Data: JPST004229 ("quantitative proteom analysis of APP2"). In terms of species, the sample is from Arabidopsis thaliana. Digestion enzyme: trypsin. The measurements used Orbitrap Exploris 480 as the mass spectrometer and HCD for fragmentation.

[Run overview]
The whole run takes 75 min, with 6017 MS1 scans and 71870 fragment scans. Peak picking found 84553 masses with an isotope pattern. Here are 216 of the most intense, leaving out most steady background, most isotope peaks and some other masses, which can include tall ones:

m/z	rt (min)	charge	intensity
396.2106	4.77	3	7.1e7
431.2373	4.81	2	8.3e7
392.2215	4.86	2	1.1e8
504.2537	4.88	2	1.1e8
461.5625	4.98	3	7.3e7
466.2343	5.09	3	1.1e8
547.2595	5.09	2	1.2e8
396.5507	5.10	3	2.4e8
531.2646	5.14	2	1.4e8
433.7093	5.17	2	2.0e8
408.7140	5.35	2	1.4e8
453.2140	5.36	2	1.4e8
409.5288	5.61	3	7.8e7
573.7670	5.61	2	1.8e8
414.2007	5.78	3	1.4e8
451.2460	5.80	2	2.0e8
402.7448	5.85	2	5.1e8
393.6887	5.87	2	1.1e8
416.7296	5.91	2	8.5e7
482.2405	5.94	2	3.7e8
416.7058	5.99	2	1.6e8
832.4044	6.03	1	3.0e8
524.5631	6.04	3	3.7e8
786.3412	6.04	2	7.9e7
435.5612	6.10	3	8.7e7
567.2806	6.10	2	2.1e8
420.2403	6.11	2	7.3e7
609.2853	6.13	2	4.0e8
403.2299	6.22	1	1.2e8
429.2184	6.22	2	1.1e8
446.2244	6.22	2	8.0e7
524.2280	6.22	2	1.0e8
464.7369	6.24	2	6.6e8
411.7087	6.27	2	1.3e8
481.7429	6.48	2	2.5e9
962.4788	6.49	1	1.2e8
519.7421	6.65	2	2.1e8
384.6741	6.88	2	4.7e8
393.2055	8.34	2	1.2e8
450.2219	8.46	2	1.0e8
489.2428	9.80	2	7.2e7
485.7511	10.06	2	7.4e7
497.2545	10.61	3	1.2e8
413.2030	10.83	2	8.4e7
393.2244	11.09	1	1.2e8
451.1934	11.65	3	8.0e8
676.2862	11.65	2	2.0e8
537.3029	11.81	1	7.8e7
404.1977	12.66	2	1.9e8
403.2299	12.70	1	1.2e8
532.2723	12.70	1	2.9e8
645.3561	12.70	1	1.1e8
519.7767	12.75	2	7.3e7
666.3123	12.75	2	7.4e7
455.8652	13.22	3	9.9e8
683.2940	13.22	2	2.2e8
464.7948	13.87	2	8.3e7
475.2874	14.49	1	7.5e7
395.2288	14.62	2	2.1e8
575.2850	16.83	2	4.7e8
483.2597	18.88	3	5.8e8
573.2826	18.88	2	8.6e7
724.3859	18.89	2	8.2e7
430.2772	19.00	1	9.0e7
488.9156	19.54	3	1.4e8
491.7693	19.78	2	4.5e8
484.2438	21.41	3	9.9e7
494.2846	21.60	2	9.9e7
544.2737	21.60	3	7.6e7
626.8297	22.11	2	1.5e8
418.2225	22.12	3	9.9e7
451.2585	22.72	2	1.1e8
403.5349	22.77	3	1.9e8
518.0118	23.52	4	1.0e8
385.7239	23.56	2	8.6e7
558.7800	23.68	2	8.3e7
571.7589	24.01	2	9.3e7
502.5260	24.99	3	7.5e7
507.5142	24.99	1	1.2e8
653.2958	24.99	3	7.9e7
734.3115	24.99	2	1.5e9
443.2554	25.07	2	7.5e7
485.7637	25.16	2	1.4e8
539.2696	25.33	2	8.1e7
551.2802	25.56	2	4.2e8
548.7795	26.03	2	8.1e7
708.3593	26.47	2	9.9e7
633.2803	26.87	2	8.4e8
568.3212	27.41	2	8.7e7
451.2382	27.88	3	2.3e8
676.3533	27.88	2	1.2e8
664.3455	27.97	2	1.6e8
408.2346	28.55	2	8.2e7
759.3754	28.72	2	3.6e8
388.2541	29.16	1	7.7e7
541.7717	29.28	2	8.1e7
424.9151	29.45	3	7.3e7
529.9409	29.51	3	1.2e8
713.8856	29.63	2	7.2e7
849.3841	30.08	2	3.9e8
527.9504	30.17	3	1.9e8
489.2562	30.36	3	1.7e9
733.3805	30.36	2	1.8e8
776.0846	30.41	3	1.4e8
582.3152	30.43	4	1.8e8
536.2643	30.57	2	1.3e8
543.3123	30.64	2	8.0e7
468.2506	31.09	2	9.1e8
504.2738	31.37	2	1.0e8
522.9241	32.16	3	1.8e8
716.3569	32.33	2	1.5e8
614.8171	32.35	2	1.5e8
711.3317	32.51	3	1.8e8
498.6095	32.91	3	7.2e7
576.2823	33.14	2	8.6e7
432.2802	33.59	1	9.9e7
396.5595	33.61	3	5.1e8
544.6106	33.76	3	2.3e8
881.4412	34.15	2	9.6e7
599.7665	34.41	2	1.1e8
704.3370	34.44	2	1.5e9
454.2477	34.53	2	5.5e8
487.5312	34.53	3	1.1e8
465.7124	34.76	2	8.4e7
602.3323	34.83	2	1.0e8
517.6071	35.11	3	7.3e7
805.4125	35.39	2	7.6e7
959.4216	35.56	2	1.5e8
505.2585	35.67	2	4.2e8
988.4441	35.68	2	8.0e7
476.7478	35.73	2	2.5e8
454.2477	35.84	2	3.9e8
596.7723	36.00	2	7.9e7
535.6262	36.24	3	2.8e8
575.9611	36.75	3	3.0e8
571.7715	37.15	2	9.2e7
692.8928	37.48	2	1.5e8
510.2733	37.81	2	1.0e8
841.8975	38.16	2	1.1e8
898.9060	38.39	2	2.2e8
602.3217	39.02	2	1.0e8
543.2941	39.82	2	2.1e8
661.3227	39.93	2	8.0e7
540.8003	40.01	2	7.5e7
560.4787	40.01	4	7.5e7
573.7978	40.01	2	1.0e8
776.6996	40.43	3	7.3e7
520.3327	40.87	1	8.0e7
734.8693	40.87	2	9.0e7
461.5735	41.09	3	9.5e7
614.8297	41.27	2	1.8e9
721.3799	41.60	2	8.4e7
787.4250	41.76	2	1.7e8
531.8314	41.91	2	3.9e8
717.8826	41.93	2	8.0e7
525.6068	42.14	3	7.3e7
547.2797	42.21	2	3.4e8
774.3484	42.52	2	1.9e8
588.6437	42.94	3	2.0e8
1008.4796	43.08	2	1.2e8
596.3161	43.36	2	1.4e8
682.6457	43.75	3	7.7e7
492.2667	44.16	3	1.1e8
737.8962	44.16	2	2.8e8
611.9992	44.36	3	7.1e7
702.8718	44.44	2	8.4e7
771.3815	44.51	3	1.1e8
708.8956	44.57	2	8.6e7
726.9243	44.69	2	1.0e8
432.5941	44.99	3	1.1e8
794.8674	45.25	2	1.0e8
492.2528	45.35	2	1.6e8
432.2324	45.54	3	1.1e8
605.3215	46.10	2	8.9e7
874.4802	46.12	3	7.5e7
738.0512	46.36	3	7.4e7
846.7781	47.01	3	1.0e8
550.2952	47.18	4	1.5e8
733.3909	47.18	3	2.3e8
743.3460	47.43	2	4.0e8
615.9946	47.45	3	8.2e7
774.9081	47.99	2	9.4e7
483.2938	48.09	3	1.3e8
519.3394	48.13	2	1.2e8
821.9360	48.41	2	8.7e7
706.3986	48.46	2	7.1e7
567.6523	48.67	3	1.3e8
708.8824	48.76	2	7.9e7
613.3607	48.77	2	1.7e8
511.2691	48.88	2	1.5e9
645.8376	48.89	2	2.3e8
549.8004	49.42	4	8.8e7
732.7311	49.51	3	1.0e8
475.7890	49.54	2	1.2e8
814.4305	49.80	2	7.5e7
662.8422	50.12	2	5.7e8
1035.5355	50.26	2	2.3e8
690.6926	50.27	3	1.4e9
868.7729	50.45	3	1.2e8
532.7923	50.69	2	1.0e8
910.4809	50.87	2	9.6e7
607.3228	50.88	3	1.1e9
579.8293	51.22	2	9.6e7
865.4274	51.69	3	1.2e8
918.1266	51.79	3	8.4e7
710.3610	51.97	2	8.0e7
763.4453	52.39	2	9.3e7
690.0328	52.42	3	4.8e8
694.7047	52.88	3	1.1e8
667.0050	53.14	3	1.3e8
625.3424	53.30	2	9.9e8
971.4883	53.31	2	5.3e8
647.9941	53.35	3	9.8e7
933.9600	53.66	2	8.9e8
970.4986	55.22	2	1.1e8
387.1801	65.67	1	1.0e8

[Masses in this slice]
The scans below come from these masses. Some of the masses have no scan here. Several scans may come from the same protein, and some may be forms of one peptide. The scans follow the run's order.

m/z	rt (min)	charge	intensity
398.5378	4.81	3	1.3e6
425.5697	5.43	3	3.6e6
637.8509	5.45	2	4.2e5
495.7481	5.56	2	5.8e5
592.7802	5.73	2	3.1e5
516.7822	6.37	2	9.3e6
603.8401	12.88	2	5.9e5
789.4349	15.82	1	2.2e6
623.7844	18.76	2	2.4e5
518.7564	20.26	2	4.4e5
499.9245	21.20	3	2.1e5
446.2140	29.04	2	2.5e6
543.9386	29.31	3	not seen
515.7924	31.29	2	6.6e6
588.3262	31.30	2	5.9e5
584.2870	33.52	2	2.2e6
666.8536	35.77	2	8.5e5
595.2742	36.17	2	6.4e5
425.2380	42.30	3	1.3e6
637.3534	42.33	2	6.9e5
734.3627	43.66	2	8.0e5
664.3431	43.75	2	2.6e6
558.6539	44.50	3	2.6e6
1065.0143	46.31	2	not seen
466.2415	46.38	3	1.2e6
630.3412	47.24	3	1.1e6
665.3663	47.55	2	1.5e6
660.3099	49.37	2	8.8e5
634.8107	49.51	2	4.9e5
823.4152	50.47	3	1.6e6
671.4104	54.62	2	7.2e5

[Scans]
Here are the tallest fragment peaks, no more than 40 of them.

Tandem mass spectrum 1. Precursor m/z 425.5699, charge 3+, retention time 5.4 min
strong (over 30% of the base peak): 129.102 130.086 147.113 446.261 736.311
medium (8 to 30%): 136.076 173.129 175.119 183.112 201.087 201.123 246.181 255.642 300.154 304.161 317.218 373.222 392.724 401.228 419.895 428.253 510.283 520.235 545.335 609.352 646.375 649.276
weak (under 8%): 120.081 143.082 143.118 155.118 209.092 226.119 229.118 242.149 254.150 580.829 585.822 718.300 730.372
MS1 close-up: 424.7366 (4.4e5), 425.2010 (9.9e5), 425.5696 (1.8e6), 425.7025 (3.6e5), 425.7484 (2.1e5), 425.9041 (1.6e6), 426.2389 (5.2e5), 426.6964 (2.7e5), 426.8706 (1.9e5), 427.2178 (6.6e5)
Best match: NKKEETVEAVK [99%]
Protein: Large ribosomal subunit protein uL10c (RPL10, Q9FY50)
Fragment annotation:
147.11 y1
246.18 y2
317.22 y3
446.26 y4
545.34 y5
646.38 y6
580.83 y10^2+
730.37 b6
129.10 y1-18
130.09 y1-17
428.25 y4-18
226.12 b2-17
419.90 prec-17^3+
300.15 int(VEA)

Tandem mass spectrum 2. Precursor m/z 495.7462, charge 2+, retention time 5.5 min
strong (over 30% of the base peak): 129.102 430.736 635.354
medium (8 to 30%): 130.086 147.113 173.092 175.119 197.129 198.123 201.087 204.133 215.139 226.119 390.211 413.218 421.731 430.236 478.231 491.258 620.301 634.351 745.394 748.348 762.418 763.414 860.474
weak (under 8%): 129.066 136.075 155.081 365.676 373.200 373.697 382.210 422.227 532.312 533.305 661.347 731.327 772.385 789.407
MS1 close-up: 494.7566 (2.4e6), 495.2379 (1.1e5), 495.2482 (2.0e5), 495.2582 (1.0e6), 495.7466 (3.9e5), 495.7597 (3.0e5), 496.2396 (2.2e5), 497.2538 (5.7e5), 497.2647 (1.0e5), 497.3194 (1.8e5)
Best match: ELQETSQR [99%]
Protein: Golgin candidate 6 (GC6, B0F9L4)
Fragment annotation:
175.12 y1
390.21 y3
491.26 y4
620.30 y5
748.35 y6
731.33 y6-17
365.68 y6-18^2+
422.23 y7-18^2+
215.14 a2

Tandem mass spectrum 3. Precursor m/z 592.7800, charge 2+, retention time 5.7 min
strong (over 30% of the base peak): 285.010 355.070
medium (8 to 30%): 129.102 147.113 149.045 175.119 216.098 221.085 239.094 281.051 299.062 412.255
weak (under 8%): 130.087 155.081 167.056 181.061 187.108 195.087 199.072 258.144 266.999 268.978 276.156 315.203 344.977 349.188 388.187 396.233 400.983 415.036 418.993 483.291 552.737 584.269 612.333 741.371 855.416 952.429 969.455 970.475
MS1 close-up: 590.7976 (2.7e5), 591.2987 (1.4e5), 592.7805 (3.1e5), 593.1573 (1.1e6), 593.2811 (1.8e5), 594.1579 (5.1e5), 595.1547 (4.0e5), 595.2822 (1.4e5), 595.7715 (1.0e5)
Best match: SQNNEEAPPAK [99%]
Protein: F16A14.27 (Q9LMF3)
Fragment annotation:
147.11 y1
315.20 y3
412.26 y4
483.29 y5
612.33 y6
741.37 y7
855.42 y8
969.46 y9
216.10 b2
129.10 y1-18
130.09 y1-17
952.43 y9-17
199.07 b2-17
584.27 prec-17^2+

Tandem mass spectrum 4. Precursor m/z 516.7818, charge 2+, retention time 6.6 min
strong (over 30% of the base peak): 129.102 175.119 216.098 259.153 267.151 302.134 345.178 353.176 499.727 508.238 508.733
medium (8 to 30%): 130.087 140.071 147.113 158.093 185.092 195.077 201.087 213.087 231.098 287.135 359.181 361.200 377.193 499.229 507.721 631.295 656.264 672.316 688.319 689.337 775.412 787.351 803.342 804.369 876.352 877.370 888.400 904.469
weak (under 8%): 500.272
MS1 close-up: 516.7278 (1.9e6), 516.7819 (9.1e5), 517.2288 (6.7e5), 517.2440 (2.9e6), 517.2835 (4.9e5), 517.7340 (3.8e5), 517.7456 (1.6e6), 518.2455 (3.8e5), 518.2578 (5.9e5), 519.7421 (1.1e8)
Best match: KEETVEAVK [85%]
Protein: Large ribosomal subunit protein uL10c (RPL10, Q9FY50)
Fragment annotation:
147.11 y1
775.41 y7
904.47 y8
129.10 y1-18
130.09 y1-17

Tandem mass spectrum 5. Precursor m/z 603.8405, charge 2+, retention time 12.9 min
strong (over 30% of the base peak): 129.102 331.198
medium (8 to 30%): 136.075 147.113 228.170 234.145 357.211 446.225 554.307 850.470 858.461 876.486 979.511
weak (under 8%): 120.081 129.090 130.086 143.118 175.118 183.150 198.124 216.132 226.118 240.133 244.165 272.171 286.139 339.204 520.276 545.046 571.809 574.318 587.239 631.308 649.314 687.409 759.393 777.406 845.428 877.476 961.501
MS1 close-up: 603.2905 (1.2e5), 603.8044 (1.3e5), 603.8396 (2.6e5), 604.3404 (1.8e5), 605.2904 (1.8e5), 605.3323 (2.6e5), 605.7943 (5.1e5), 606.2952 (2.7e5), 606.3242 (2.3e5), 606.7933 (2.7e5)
Best match: VKEYLKDPSK [99%]
Protein: Large ribosomal subunit protein uL10y (RPP0B, Q42112)
Fragment annotation:
147.11 y1
234.15 y2
331.20 y3
446.23 y4
574.32 y5
687.41 y6
850.47 y7
979.51 y8
554.31 y9^2+
228.17 b2
357.21 b3
520.28 b4
876.49 b7
129.10 y1-18
130.09 y1-17
216.13 y2-18
961.50 y8-18
339.20 b3-18
136.08 Imm-Y

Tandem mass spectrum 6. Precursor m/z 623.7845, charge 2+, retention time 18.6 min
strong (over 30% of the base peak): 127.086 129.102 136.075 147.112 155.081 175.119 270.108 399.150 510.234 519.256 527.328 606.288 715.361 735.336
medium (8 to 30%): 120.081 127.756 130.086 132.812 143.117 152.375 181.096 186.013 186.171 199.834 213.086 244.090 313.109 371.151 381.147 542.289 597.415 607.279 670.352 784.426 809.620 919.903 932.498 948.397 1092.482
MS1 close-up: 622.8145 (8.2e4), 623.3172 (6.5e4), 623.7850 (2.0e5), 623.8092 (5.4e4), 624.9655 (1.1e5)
Best match: GPDELESPM(ox)QK [99%]
Protein: Conserved oligomeric Golgi complex subunit 5 (COG5, Q9C9V9)
Fragment annotation:
147.11 y1
519.26 y4
606.29 y5
735.34 y6
1092.48 y9
155.08 b2
270.11 b3
399.15 b4
129.10 y1-18
130.09 y1-17
542.29 y5-64
127.09 a2

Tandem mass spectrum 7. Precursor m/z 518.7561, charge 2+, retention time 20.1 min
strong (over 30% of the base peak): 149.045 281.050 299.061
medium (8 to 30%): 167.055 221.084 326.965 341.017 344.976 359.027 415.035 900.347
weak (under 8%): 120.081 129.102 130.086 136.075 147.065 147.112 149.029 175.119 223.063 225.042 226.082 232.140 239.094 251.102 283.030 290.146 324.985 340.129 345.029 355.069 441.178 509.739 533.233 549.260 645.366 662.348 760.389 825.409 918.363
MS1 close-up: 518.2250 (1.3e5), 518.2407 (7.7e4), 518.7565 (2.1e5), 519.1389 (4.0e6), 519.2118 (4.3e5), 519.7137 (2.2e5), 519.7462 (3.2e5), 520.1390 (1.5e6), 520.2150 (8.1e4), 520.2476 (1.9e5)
Best match: NPYLSEGTR [90%]
Protein: UspA domain-containing protein (AXX17_At5g66020, A0A178UCV0)
Fragment annotation:
175.12 y1
549.26 y5
662.35 y6
825.41 y7
136.08 Imm-Y

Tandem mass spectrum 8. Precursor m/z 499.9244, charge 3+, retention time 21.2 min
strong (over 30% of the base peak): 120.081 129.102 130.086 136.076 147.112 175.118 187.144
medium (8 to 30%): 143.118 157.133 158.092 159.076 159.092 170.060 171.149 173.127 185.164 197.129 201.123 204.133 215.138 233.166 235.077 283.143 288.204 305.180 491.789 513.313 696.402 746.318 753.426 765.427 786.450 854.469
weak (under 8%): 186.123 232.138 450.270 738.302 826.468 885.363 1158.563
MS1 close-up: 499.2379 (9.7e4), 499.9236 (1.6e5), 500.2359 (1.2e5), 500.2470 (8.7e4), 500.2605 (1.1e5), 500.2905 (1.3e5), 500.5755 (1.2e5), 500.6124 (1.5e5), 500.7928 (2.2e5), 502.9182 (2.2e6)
Best match: AM(diox)RPGGGSPAAPAGLR [35%]
Protein: ATP-dependent Clp protease proteolytic subunit-related protein 1, chloroplastic (CLPR1, Q9XJ35), if the peptide is right
Fragment annotation:
175.12 y1
288.20 y2
513.31 y5
235.08 b2
746.32 b8
158.09 y1-17

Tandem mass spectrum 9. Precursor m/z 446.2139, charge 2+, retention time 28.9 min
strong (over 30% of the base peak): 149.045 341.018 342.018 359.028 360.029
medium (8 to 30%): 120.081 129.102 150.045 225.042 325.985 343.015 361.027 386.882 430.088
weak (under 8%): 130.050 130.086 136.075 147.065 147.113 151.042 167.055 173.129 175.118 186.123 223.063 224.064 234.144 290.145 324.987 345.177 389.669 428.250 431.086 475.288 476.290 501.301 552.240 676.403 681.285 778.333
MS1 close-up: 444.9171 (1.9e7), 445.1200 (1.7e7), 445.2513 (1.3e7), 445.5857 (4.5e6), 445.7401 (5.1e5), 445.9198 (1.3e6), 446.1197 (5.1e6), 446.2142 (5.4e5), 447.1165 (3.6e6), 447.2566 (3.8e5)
Best match: LPEFDDR [90%]
Protein: Leucine-rich repeat extensin-like protein 3 (LRX3, Q9T0K5)
Fragment annotation:
175.12 y1
290.15 y2
552.24 y4
681.29 y5
778.33 y6
389.67 y6^2+
120.08 Imm-F

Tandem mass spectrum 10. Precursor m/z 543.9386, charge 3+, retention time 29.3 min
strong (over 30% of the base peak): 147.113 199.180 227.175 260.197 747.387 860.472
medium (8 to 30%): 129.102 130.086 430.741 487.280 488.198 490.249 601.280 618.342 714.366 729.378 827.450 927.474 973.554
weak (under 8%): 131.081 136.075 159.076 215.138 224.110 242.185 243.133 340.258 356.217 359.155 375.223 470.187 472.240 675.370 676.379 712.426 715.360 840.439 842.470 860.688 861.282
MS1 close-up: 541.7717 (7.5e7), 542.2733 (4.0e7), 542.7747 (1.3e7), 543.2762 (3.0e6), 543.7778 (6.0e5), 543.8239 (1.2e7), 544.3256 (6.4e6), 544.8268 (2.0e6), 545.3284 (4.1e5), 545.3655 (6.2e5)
Best match: no reliable match

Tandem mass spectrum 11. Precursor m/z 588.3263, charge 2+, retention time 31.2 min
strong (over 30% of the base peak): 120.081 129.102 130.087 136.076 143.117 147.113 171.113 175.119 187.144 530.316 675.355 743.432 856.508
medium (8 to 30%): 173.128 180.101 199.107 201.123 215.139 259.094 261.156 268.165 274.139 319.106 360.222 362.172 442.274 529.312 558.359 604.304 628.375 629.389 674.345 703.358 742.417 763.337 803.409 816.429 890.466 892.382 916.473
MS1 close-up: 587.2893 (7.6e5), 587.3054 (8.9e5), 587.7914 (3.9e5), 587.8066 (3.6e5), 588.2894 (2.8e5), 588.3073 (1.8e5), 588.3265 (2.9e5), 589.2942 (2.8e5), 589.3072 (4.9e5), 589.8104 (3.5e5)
Best match: ATLM(ox)NAVVAAAK [99%]
Protein: Pyrroline-5-carboxylate reductase (PROC1, P54904)
Fragment annotation:
147.11 y1
360.22 y4
558.36 y6
629.39 y7
743.43 y8
890.47 y9
816.43 b8
129.10 y1-18
130.09 y1-17
201.12 y2-17
442.27 y5-17
268.17 b3-18
362.17 int(TLM(ox))

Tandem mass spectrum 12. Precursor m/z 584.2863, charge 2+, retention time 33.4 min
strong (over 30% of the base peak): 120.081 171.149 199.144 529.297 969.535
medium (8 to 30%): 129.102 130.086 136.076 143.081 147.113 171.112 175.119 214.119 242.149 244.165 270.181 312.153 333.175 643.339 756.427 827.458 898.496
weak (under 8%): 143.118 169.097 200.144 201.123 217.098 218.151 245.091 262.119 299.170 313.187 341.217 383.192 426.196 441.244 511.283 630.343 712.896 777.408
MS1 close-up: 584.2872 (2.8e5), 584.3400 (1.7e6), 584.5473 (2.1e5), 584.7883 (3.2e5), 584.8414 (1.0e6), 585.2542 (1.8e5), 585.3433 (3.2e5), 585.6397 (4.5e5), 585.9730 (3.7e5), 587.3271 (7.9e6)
Best match: FNEFEGTVPK [99%]
Protein: Leucine-rich repeat extensin-like protein 3 (LRX3, Q9T0K5) (or a close relative)
Fragment annotation:
147.11 y1
244.17 y2
630.34 y6
777.41 y7
262.12 b2
129.10 y1-18
130.09 y1-17
242.15 y5-18^2+
245.09 b2-17
120.08 Imm-F

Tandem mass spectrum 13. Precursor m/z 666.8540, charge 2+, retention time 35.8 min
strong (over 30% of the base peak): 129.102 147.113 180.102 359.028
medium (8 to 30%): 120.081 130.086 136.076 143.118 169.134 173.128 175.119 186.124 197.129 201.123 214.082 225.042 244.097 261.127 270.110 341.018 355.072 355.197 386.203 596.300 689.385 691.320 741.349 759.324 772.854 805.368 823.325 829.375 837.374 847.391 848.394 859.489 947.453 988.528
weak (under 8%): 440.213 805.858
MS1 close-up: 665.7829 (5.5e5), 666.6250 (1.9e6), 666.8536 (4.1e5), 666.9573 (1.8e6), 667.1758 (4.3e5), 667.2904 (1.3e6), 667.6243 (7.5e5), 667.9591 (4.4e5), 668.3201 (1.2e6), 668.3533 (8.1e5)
Best match: GSSIEGISVVQEK [90%]
Protein: At5g57040 (GLXI-LIKE, Q9LTR8)
Fragment annotation:
147.11 y1
689.39 y6
859.49 y8
988.53 y9
129.10 y1-18
130.09 y1-17
386.20 y3-18
214.08 b3-18

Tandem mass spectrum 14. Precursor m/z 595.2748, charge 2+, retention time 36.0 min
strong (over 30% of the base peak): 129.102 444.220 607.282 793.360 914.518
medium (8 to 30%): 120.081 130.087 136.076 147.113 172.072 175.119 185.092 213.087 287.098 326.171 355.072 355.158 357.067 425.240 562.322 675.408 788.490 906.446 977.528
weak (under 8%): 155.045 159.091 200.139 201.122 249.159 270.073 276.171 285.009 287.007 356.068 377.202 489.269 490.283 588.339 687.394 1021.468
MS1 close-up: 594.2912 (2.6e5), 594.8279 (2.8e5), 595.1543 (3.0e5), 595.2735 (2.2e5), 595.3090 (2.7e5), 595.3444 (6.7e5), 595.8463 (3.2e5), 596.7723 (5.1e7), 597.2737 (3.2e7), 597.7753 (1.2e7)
Best match: (pyro)-QEDM(ox)VDVNLK [90%]
Protein: Ras-related protein RABH1b (RABH1B, O80501) (or a close relative)
Fragment annotation:
147.11 y1
588.34 y5
687.39 y6
129.10 y1-18
130.09 y1-17
213.09 a2

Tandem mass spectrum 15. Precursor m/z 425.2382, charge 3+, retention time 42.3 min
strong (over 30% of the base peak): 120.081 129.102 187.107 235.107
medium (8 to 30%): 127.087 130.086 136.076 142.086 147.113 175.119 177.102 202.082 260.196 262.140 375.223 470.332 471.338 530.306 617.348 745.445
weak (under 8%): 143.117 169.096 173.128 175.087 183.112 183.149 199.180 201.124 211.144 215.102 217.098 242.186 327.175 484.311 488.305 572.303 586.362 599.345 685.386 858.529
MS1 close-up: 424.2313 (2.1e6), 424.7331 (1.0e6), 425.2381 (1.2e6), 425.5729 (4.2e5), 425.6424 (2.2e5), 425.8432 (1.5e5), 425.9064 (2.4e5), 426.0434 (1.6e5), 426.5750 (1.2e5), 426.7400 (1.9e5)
Best match: DVSNLKEILDK [99%]
Protein: At5g57040 (GLXI-LIKE, Q9LTR8)
Fragment annotation:
147.11 y1
262.14 y2
375.22 y3
488.31 y4
617.35 y5
745.45 y6
858.53 y7
530.31 y9^2+
215.10 b2
129.10 y1-18
130.09 y1-17
599.35 y5-18
187.11 a2
484.31 int(LKEI)

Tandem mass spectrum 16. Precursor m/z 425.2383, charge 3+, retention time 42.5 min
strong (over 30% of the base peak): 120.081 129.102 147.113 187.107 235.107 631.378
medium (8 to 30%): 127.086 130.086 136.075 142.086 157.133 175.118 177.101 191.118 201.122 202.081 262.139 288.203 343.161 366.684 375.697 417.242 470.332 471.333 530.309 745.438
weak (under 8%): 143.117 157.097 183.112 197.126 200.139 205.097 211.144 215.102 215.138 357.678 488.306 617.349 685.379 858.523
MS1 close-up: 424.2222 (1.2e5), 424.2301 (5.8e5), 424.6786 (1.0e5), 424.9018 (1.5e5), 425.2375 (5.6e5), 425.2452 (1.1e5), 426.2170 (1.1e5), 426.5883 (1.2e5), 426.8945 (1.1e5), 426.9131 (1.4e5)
The same precursor as scan 15 and at about the same time. Recurring here: scan 15's b2, y1, y2, y4, y5, y6, y7 and y9^2+.
Best match: DVSNLKEILDK [99%]
Protein: At5g57040 (GLXI-LIKE, Q9LTR8)
Fragment annotation:
147.11 y1
262.14 y2
488.31 y4
617.35 y5
745.44 y6
858.52 y7
530.31 y9^2+
215.10 b2
129.10 y1-18
130.09 y1-17
187.11 a2

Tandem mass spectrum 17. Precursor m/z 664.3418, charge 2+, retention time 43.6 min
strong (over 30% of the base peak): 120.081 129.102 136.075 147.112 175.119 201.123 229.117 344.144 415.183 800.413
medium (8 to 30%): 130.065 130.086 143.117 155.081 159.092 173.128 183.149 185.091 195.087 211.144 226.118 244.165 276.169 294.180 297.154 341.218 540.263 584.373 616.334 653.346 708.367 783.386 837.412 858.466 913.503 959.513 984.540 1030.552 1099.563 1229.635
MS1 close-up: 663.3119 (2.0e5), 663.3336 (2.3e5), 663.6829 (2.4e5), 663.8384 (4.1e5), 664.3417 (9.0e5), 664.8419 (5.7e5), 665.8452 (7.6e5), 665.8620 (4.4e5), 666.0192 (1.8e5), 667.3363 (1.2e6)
Best match: DLDAIFINHNR [99%]
Protein: Leucine-rich repeat extensin-like protein 3 (LRX3, Q9T0K5) (or a close relative)
Fragment annotation:
175.12 y1
540.26 y4
653.35 y5
800.41 y6
913.50 y7
984.54 y8
1099.56 y9
229.12 b2
344.14 b3
415.18 b4
783.39 y6-17
201.12 a2
120.08 Imm-F

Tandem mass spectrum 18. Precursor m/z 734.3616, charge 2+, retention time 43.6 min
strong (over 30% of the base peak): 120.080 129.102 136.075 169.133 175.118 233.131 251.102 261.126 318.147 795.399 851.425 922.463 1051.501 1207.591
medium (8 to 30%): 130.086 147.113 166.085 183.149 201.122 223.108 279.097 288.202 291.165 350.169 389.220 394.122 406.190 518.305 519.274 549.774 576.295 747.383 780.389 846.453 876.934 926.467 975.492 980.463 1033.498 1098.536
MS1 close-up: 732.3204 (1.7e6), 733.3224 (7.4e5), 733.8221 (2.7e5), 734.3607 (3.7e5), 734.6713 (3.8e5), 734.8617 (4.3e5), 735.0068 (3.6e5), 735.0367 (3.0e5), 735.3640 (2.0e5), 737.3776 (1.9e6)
Best match: M(ox)IGVEAAGFGLDSGK [99%]
Protein: Tryptophan synthase beta chain 1, chloroplastic (TSB1, P14671) (or a close relative)
Fragment annotation:
147.11 y1
291.17 y3
406.19 y4
519.27 y5
576.30 y6
780.39 y8
851.43 y9
922.46 y10
1051.50 y11
1207.59 y13
261.13 b2
318.15 b3
129.10 y1-18
130.09 y1-17
1033.50 y11-18
233.13 a2
120.08 Imm-F

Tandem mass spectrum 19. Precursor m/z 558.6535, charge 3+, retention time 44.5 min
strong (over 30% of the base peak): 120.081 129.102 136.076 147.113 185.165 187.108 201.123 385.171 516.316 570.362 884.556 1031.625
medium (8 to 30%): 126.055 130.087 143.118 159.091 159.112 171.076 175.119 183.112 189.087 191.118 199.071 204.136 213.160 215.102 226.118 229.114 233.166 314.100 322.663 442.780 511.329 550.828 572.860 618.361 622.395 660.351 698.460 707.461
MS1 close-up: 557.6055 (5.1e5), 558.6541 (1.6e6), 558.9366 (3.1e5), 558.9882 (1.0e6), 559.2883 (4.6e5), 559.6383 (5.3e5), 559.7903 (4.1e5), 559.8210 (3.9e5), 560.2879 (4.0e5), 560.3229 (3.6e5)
Best match: ESDVVIFSVKPQVVK [99%]
Protein: Pyrroline-5-carboxylate reductase (PROC1, P54904)
Fragment annotation:
147.11 y1
570.36 y5
698.46 y6
884.56 y8
442.78 y8^2+
1031.63 y9
516.32 y9^2+
572.86 y10^2+
622.40 y11^2+
129.10 y1-18
130.09 y1-17
199.07 b2-18
314.10 b3-18
189.09 a2
159.11 int(SV-28)
185.17 int(VI-28)
187.11 int(SV)
213.16 int(VI)
215.10 int(DV)
226.12 int(PQ)
120.08 Imm-F

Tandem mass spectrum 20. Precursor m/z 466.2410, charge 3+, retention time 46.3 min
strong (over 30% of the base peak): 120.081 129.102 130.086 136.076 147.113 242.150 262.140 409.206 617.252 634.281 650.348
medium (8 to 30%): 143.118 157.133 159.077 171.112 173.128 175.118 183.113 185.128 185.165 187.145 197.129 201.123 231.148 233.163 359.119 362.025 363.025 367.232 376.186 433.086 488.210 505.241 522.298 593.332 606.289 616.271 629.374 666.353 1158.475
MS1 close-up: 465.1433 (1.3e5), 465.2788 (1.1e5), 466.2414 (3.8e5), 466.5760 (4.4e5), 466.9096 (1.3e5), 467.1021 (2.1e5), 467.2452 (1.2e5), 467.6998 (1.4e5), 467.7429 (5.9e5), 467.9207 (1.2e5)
Best match: KFDNELGALFDK [99%]
Protein: Cysteine-rich repeat secretory protein 55 (CRRSP55, Q9LV60)
Fragment annotation:
147.11 y1
262.14 y2
409.21 y3
522.30 y4
593.33 y5
650.35 y6
505.24 b4
634.28 b5
129.10 y1-18
130.09 y1-17
488.21 b4-17
616.27 b5-18
617.25 b5-17
606.29 a5
143.12 int(LG-28)
157.13 int(AL-28)
171.11 int(LG)
185.13 int(AL)
242.15 int(LGA)
359.12 int(DNE)
376.19 int(LFD)
120.08 Imm-F

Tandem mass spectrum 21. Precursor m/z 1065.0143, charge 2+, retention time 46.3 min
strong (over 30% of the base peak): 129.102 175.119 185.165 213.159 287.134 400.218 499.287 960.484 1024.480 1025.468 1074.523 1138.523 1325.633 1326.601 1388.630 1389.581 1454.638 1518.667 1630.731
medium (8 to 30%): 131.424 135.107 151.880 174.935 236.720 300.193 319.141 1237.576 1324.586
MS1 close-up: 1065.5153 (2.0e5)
Best match: IVSAQLESYNPEAYM(ox)ELR [90%]
Protein: Chaperonin-like RBCX protein 1, chloroplastic (RBCX1, Q94AU9)
Fragment annotation:
175.12 y1
1024.48 y8
1138.52 y9
1388.63 y11
1630.73 y13
213.16 b2
300.19 b3
499.29 b5
400.22 y3-17
960.48 y8-64
1074.52 y9-64
185.17 a2
287.13 int(SAQ)

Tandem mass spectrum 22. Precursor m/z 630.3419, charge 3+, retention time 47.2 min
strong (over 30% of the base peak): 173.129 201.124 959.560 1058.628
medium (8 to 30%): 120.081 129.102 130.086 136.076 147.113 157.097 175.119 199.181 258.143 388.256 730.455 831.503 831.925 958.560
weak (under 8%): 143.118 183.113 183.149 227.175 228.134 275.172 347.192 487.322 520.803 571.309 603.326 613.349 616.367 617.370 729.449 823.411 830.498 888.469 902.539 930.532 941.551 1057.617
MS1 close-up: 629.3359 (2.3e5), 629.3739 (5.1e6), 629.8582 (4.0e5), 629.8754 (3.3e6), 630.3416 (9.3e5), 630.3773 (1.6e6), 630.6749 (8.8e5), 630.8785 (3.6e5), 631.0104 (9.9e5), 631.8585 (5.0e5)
Best match: LLNTQDRLEGLAAFAEK [90%]
Protein: Probable enoyl-CoA hydratase 2, mitochondrial (At4g16800, F4JML5)
Fragment annotation:
147.11 y1
347.19 y3
831.93 y15^2+
888.47 y16^2+
227.18 b2
129.10 y1-18
130.09 y1-17
258.14 y2-18
823.41 y15-17^2+
199.18 a2
120.08 Imm-F
Apparently also in the isolation window: SIVGATLEVIQK/2 at m/z 629.37, with b2 201.12, y2 275.17, y3 388.26, y4 487.32, y5 616.37, y6 729.45, y7 830.50, y9 958.56, y10 1057.62

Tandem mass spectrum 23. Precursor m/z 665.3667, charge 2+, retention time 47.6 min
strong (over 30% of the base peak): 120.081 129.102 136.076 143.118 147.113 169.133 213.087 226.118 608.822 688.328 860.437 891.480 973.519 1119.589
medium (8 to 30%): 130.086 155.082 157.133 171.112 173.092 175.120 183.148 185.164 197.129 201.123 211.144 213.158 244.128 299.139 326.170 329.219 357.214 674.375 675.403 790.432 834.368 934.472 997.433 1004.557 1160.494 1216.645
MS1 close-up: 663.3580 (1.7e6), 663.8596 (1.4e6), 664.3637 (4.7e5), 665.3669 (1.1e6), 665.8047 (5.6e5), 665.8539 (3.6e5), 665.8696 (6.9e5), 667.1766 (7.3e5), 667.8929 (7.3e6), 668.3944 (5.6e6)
Best match: ATAIIGEVADELK [99%]
Protein: UspA domain-containing protein (AXX17_At5g66020, A0A178UCV0)
Fragment annotation:
147.11 y1
674.38 y6
860.44 y8
973.52 y9
173.09 b2
244.13 b3
357.21 b4
129.10 y1-18
130.09 y1-17
155.08 b2-18
226.12 b3-18
329.22 a4

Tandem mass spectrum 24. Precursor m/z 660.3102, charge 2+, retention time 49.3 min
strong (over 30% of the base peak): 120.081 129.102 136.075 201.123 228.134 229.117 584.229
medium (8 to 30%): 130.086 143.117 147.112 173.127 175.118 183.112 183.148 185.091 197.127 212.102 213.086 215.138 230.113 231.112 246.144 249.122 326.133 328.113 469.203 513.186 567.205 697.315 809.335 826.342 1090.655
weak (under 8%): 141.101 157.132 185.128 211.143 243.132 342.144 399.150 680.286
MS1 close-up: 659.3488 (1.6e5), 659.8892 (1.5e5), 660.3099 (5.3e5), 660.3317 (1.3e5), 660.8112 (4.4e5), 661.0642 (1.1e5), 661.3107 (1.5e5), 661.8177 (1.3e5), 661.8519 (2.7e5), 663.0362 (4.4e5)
Best match: DPDANALEFTQV [99%]
Protein: At5g57040 (GLXI-LIKE, Q9LTR8)
Fragment annotation:
246.14 y2
213.09 b2
328.11 b3
399.15 b4
513.19 b5
584.23 b6
697.32 b7
228.13 y2-18
229.12 y2-17
567.21 b6-17
680.29 b7-17
809.34 b8-17
185.09 a2
157.13 int(AL-28)
185.13 int(AL)
212.10 int(TQ-18)
215.14 int(LE-28)
230.11 int(TQ)
231.11 int(FT-18)
243.13 int(LE)
249.12 int(FT)
469.20 int(PDANA)
120.08 Imm-F

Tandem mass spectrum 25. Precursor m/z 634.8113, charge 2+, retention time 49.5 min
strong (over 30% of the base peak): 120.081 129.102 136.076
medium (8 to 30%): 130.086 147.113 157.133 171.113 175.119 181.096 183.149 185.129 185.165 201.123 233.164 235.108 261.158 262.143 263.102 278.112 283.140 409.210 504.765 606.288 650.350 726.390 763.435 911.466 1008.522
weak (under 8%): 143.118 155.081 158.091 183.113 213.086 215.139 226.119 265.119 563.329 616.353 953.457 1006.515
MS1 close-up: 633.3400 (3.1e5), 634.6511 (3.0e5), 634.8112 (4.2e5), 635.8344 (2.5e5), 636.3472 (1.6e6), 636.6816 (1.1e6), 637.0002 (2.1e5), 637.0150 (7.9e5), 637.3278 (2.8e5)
Relative to scan 20, this peptide measures about 128.09 Da lighter. The peaks in common include scan 20's y1, y2, y3 and y6.
Best match: FDNELGALFDK [99%]
Protein: Cysteine-rich repeat secretory protein 55 (CRRSP55, Q9LV60)
Fragment annotation:
147.11 y1
262.14 y2
409.21 y3
650.35 y6
763.44 y7
1006.52 y9
263.10 b2
129.10 y1-18
130.09 y1-17
235.11 a2
120.08 Imm-F

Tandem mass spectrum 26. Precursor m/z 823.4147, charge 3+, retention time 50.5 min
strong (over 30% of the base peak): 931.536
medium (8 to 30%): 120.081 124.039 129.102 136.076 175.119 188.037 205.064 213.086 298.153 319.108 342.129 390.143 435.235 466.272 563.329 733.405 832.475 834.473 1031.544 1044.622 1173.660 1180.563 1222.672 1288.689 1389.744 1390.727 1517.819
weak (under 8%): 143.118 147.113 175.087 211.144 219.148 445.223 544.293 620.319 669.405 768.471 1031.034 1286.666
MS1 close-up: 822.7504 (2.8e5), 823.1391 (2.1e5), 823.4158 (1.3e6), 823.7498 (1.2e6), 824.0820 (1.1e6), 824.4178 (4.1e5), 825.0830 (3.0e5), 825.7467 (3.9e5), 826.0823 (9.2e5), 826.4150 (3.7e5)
Best match: GMNAW(diox)LFVQTDEIPSAIKPYR [55%]; alternatively GM(diox)NAWLFVQTDEIPSAIKPYR [30%]
Protein: Large ribosomal subunit protein uL10c (RPL10, Q9FY50)
Fragment annotation (top candidate):
175.12 y1
435.24 y3
563.33 y4
834.47 y7
931.54 y8
466.27 y8^2+
1044.62 y9
1173.66 y10
1288.69 y11
1389.74 y12
211.14 int(IP)
120.08 Imm-F
136.08 Imm-Y

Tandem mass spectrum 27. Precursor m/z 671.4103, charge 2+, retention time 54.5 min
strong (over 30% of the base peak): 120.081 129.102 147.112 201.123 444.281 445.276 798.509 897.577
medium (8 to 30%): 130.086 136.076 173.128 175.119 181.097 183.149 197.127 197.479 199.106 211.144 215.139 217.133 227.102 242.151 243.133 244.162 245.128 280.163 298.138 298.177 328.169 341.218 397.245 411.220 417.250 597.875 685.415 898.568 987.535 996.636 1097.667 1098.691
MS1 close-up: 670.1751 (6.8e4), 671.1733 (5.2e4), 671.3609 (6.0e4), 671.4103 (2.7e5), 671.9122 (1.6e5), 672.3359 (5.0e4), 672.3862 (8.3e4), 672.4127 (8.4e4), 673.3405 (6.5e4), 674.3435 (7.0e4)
Best match: FPTVVLQLPSLK [99%]
Protein: Leucine-rich repeat extensin-like protein 3 (LRX3, Q9T0K5) (or a close relative)
Fragment annotation:
147.11 y1
444.28 y4
798.51 y7
897.58 y8
996.64 y9
597.88 y11^2+
245.13 b2
129.10 y1-18
130.09 y1-17
328.17 b3-18
217.13 a2
173.13 int(TV-28)
181.10 int(PT-18)
183.15 int(LP-28)
199.11 int(PT)
201.12 int(TV)
211.14 int(LP)
242.15 int(LQ)
280.16 int(PTV-18)
298.18 int(PTV)
341.22 int(VLQ)
397.25 int(PTVV)
120.08 Imm-F

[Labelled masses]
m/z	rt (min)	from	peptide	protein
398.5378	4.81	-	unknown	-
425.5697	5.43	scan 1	NKKEETVEAVK	RPL10
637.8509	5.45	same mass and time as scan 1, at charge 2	NKKEETVEAVK	RPL10
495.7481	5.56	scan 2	ELQETSQR	GC6
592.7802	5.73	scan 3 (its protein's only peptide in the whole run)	SQNNEEAPPAK	F16A14.27 (Q9LMF3) (rests on one peptide)
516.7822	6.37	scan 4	KEETVEAVK	RPL10
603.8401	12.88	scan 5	VKEYLKDPSK	RPP0B
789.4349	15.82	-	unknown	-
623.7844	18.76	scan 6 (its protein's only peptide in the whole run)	GPDELESPM(ox)QK	COG5 (rests on one peptide)
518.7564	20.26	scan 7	NPYLSEGTR	UspA domain-containing protein (A0A178UCV0)
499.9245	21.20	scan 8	AM(diox)RPGGGSPAAPAGLR (only a guess)	CLPR1, if the peptide is right
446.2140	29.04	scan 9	LPEFDDR	LRX3
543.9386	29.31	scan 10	unknown	-
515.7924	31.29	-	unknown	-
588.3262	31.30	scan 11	ATLM(ox)NAVVAAAK	PROC1
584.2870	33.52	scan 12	FNEFEGTVPK	LRX3 (or a close relative)
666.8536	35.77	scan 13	GSSIEGISVVQEK	GLXI-LIKE
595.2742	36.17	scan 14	(pyro)-QEDM(ox)VDVNLK	RABH1B (or a close relative)
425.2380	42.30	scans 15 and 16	DVSNLKEILDK	GLXI-LIKE
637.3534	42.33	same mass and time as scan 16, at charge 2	DVSNLKEILDK	GLXI-LIKE
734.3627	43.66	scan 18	M(ox)IGVEAAGFGLDSGK	TSB1 (or a close relative)
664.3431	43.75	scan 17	DLDAIFINHNR	LRX3 (or a close relative)
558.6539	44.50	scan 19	ESDVVIFSVKPQVVK	PROC1
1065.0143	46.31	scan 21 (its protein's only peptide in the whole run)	IVSAQLESYNPEAYM(ox)ELR	RBCX1 (rests on one peptide)
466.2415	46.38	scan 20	KFDNELGALFDK	CRRSP55
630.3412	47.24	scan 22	LLNTQDRLEGLAAFAEK	At4g16800
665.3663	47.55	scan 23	ATAIIGEVADELK	UspA domain-containing protein (A0A178UCV0)
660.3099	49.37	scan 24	DPDANALEFTQV	GLXI-LIKE
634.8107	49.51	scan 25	FDNELGALFDK	CRRSP55
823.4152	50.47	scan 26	GMNAW(diox)LFVQTDEIPSAIKPYR (site uncertain)	RPL10
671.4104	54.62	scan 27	FPTVVLQLPSLK	LRX3 (or a close relative)

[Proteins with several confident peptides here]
- Scans 1, 4 and 26: 3 peptides of Large ribosomal subunit protein uL10c (RPL10, Q9FY50). These scans cover residues 46-56 and 117-137 of its 220 residues.
- Scans 7 and 23: 2 peptides of UspA domain-containing protein (AXX17_At5g66020, A0A178UCV0). These scans cover residues 94-102 and 166-178 of its 212 residues.
- Scans 9, 12, 17 and 27: 4 peptides of Leucine-rich repeat extensin-like protein 3 (LRX3, Q9T0K5). These scans cover residues 178-189, 195-204, 210-220 and 350-356 of its 760 residues. 3 of the peptides could also come from a close relative.
- Scans 11 and 19: 2 peptides of Pyrroline-5-carboxylate reductase (PROC1, P54904). These scans cover residues 71-85 and 257-268 of its 276 residues.
- Scans 13, 15, 16 and 24: 3 peptides of At5g57040 (GLXI-LIKE, Q9LTR8). These scans cover residues 54-66, 157-167 and 186-197 of its 197 residues.
- Scans 20 and 25: 2 peptides of Cysteine-rich repeat secretory protein 55 (CRRSP55, Q9LV60). These scans cover residues 151-162 of its 263 residues.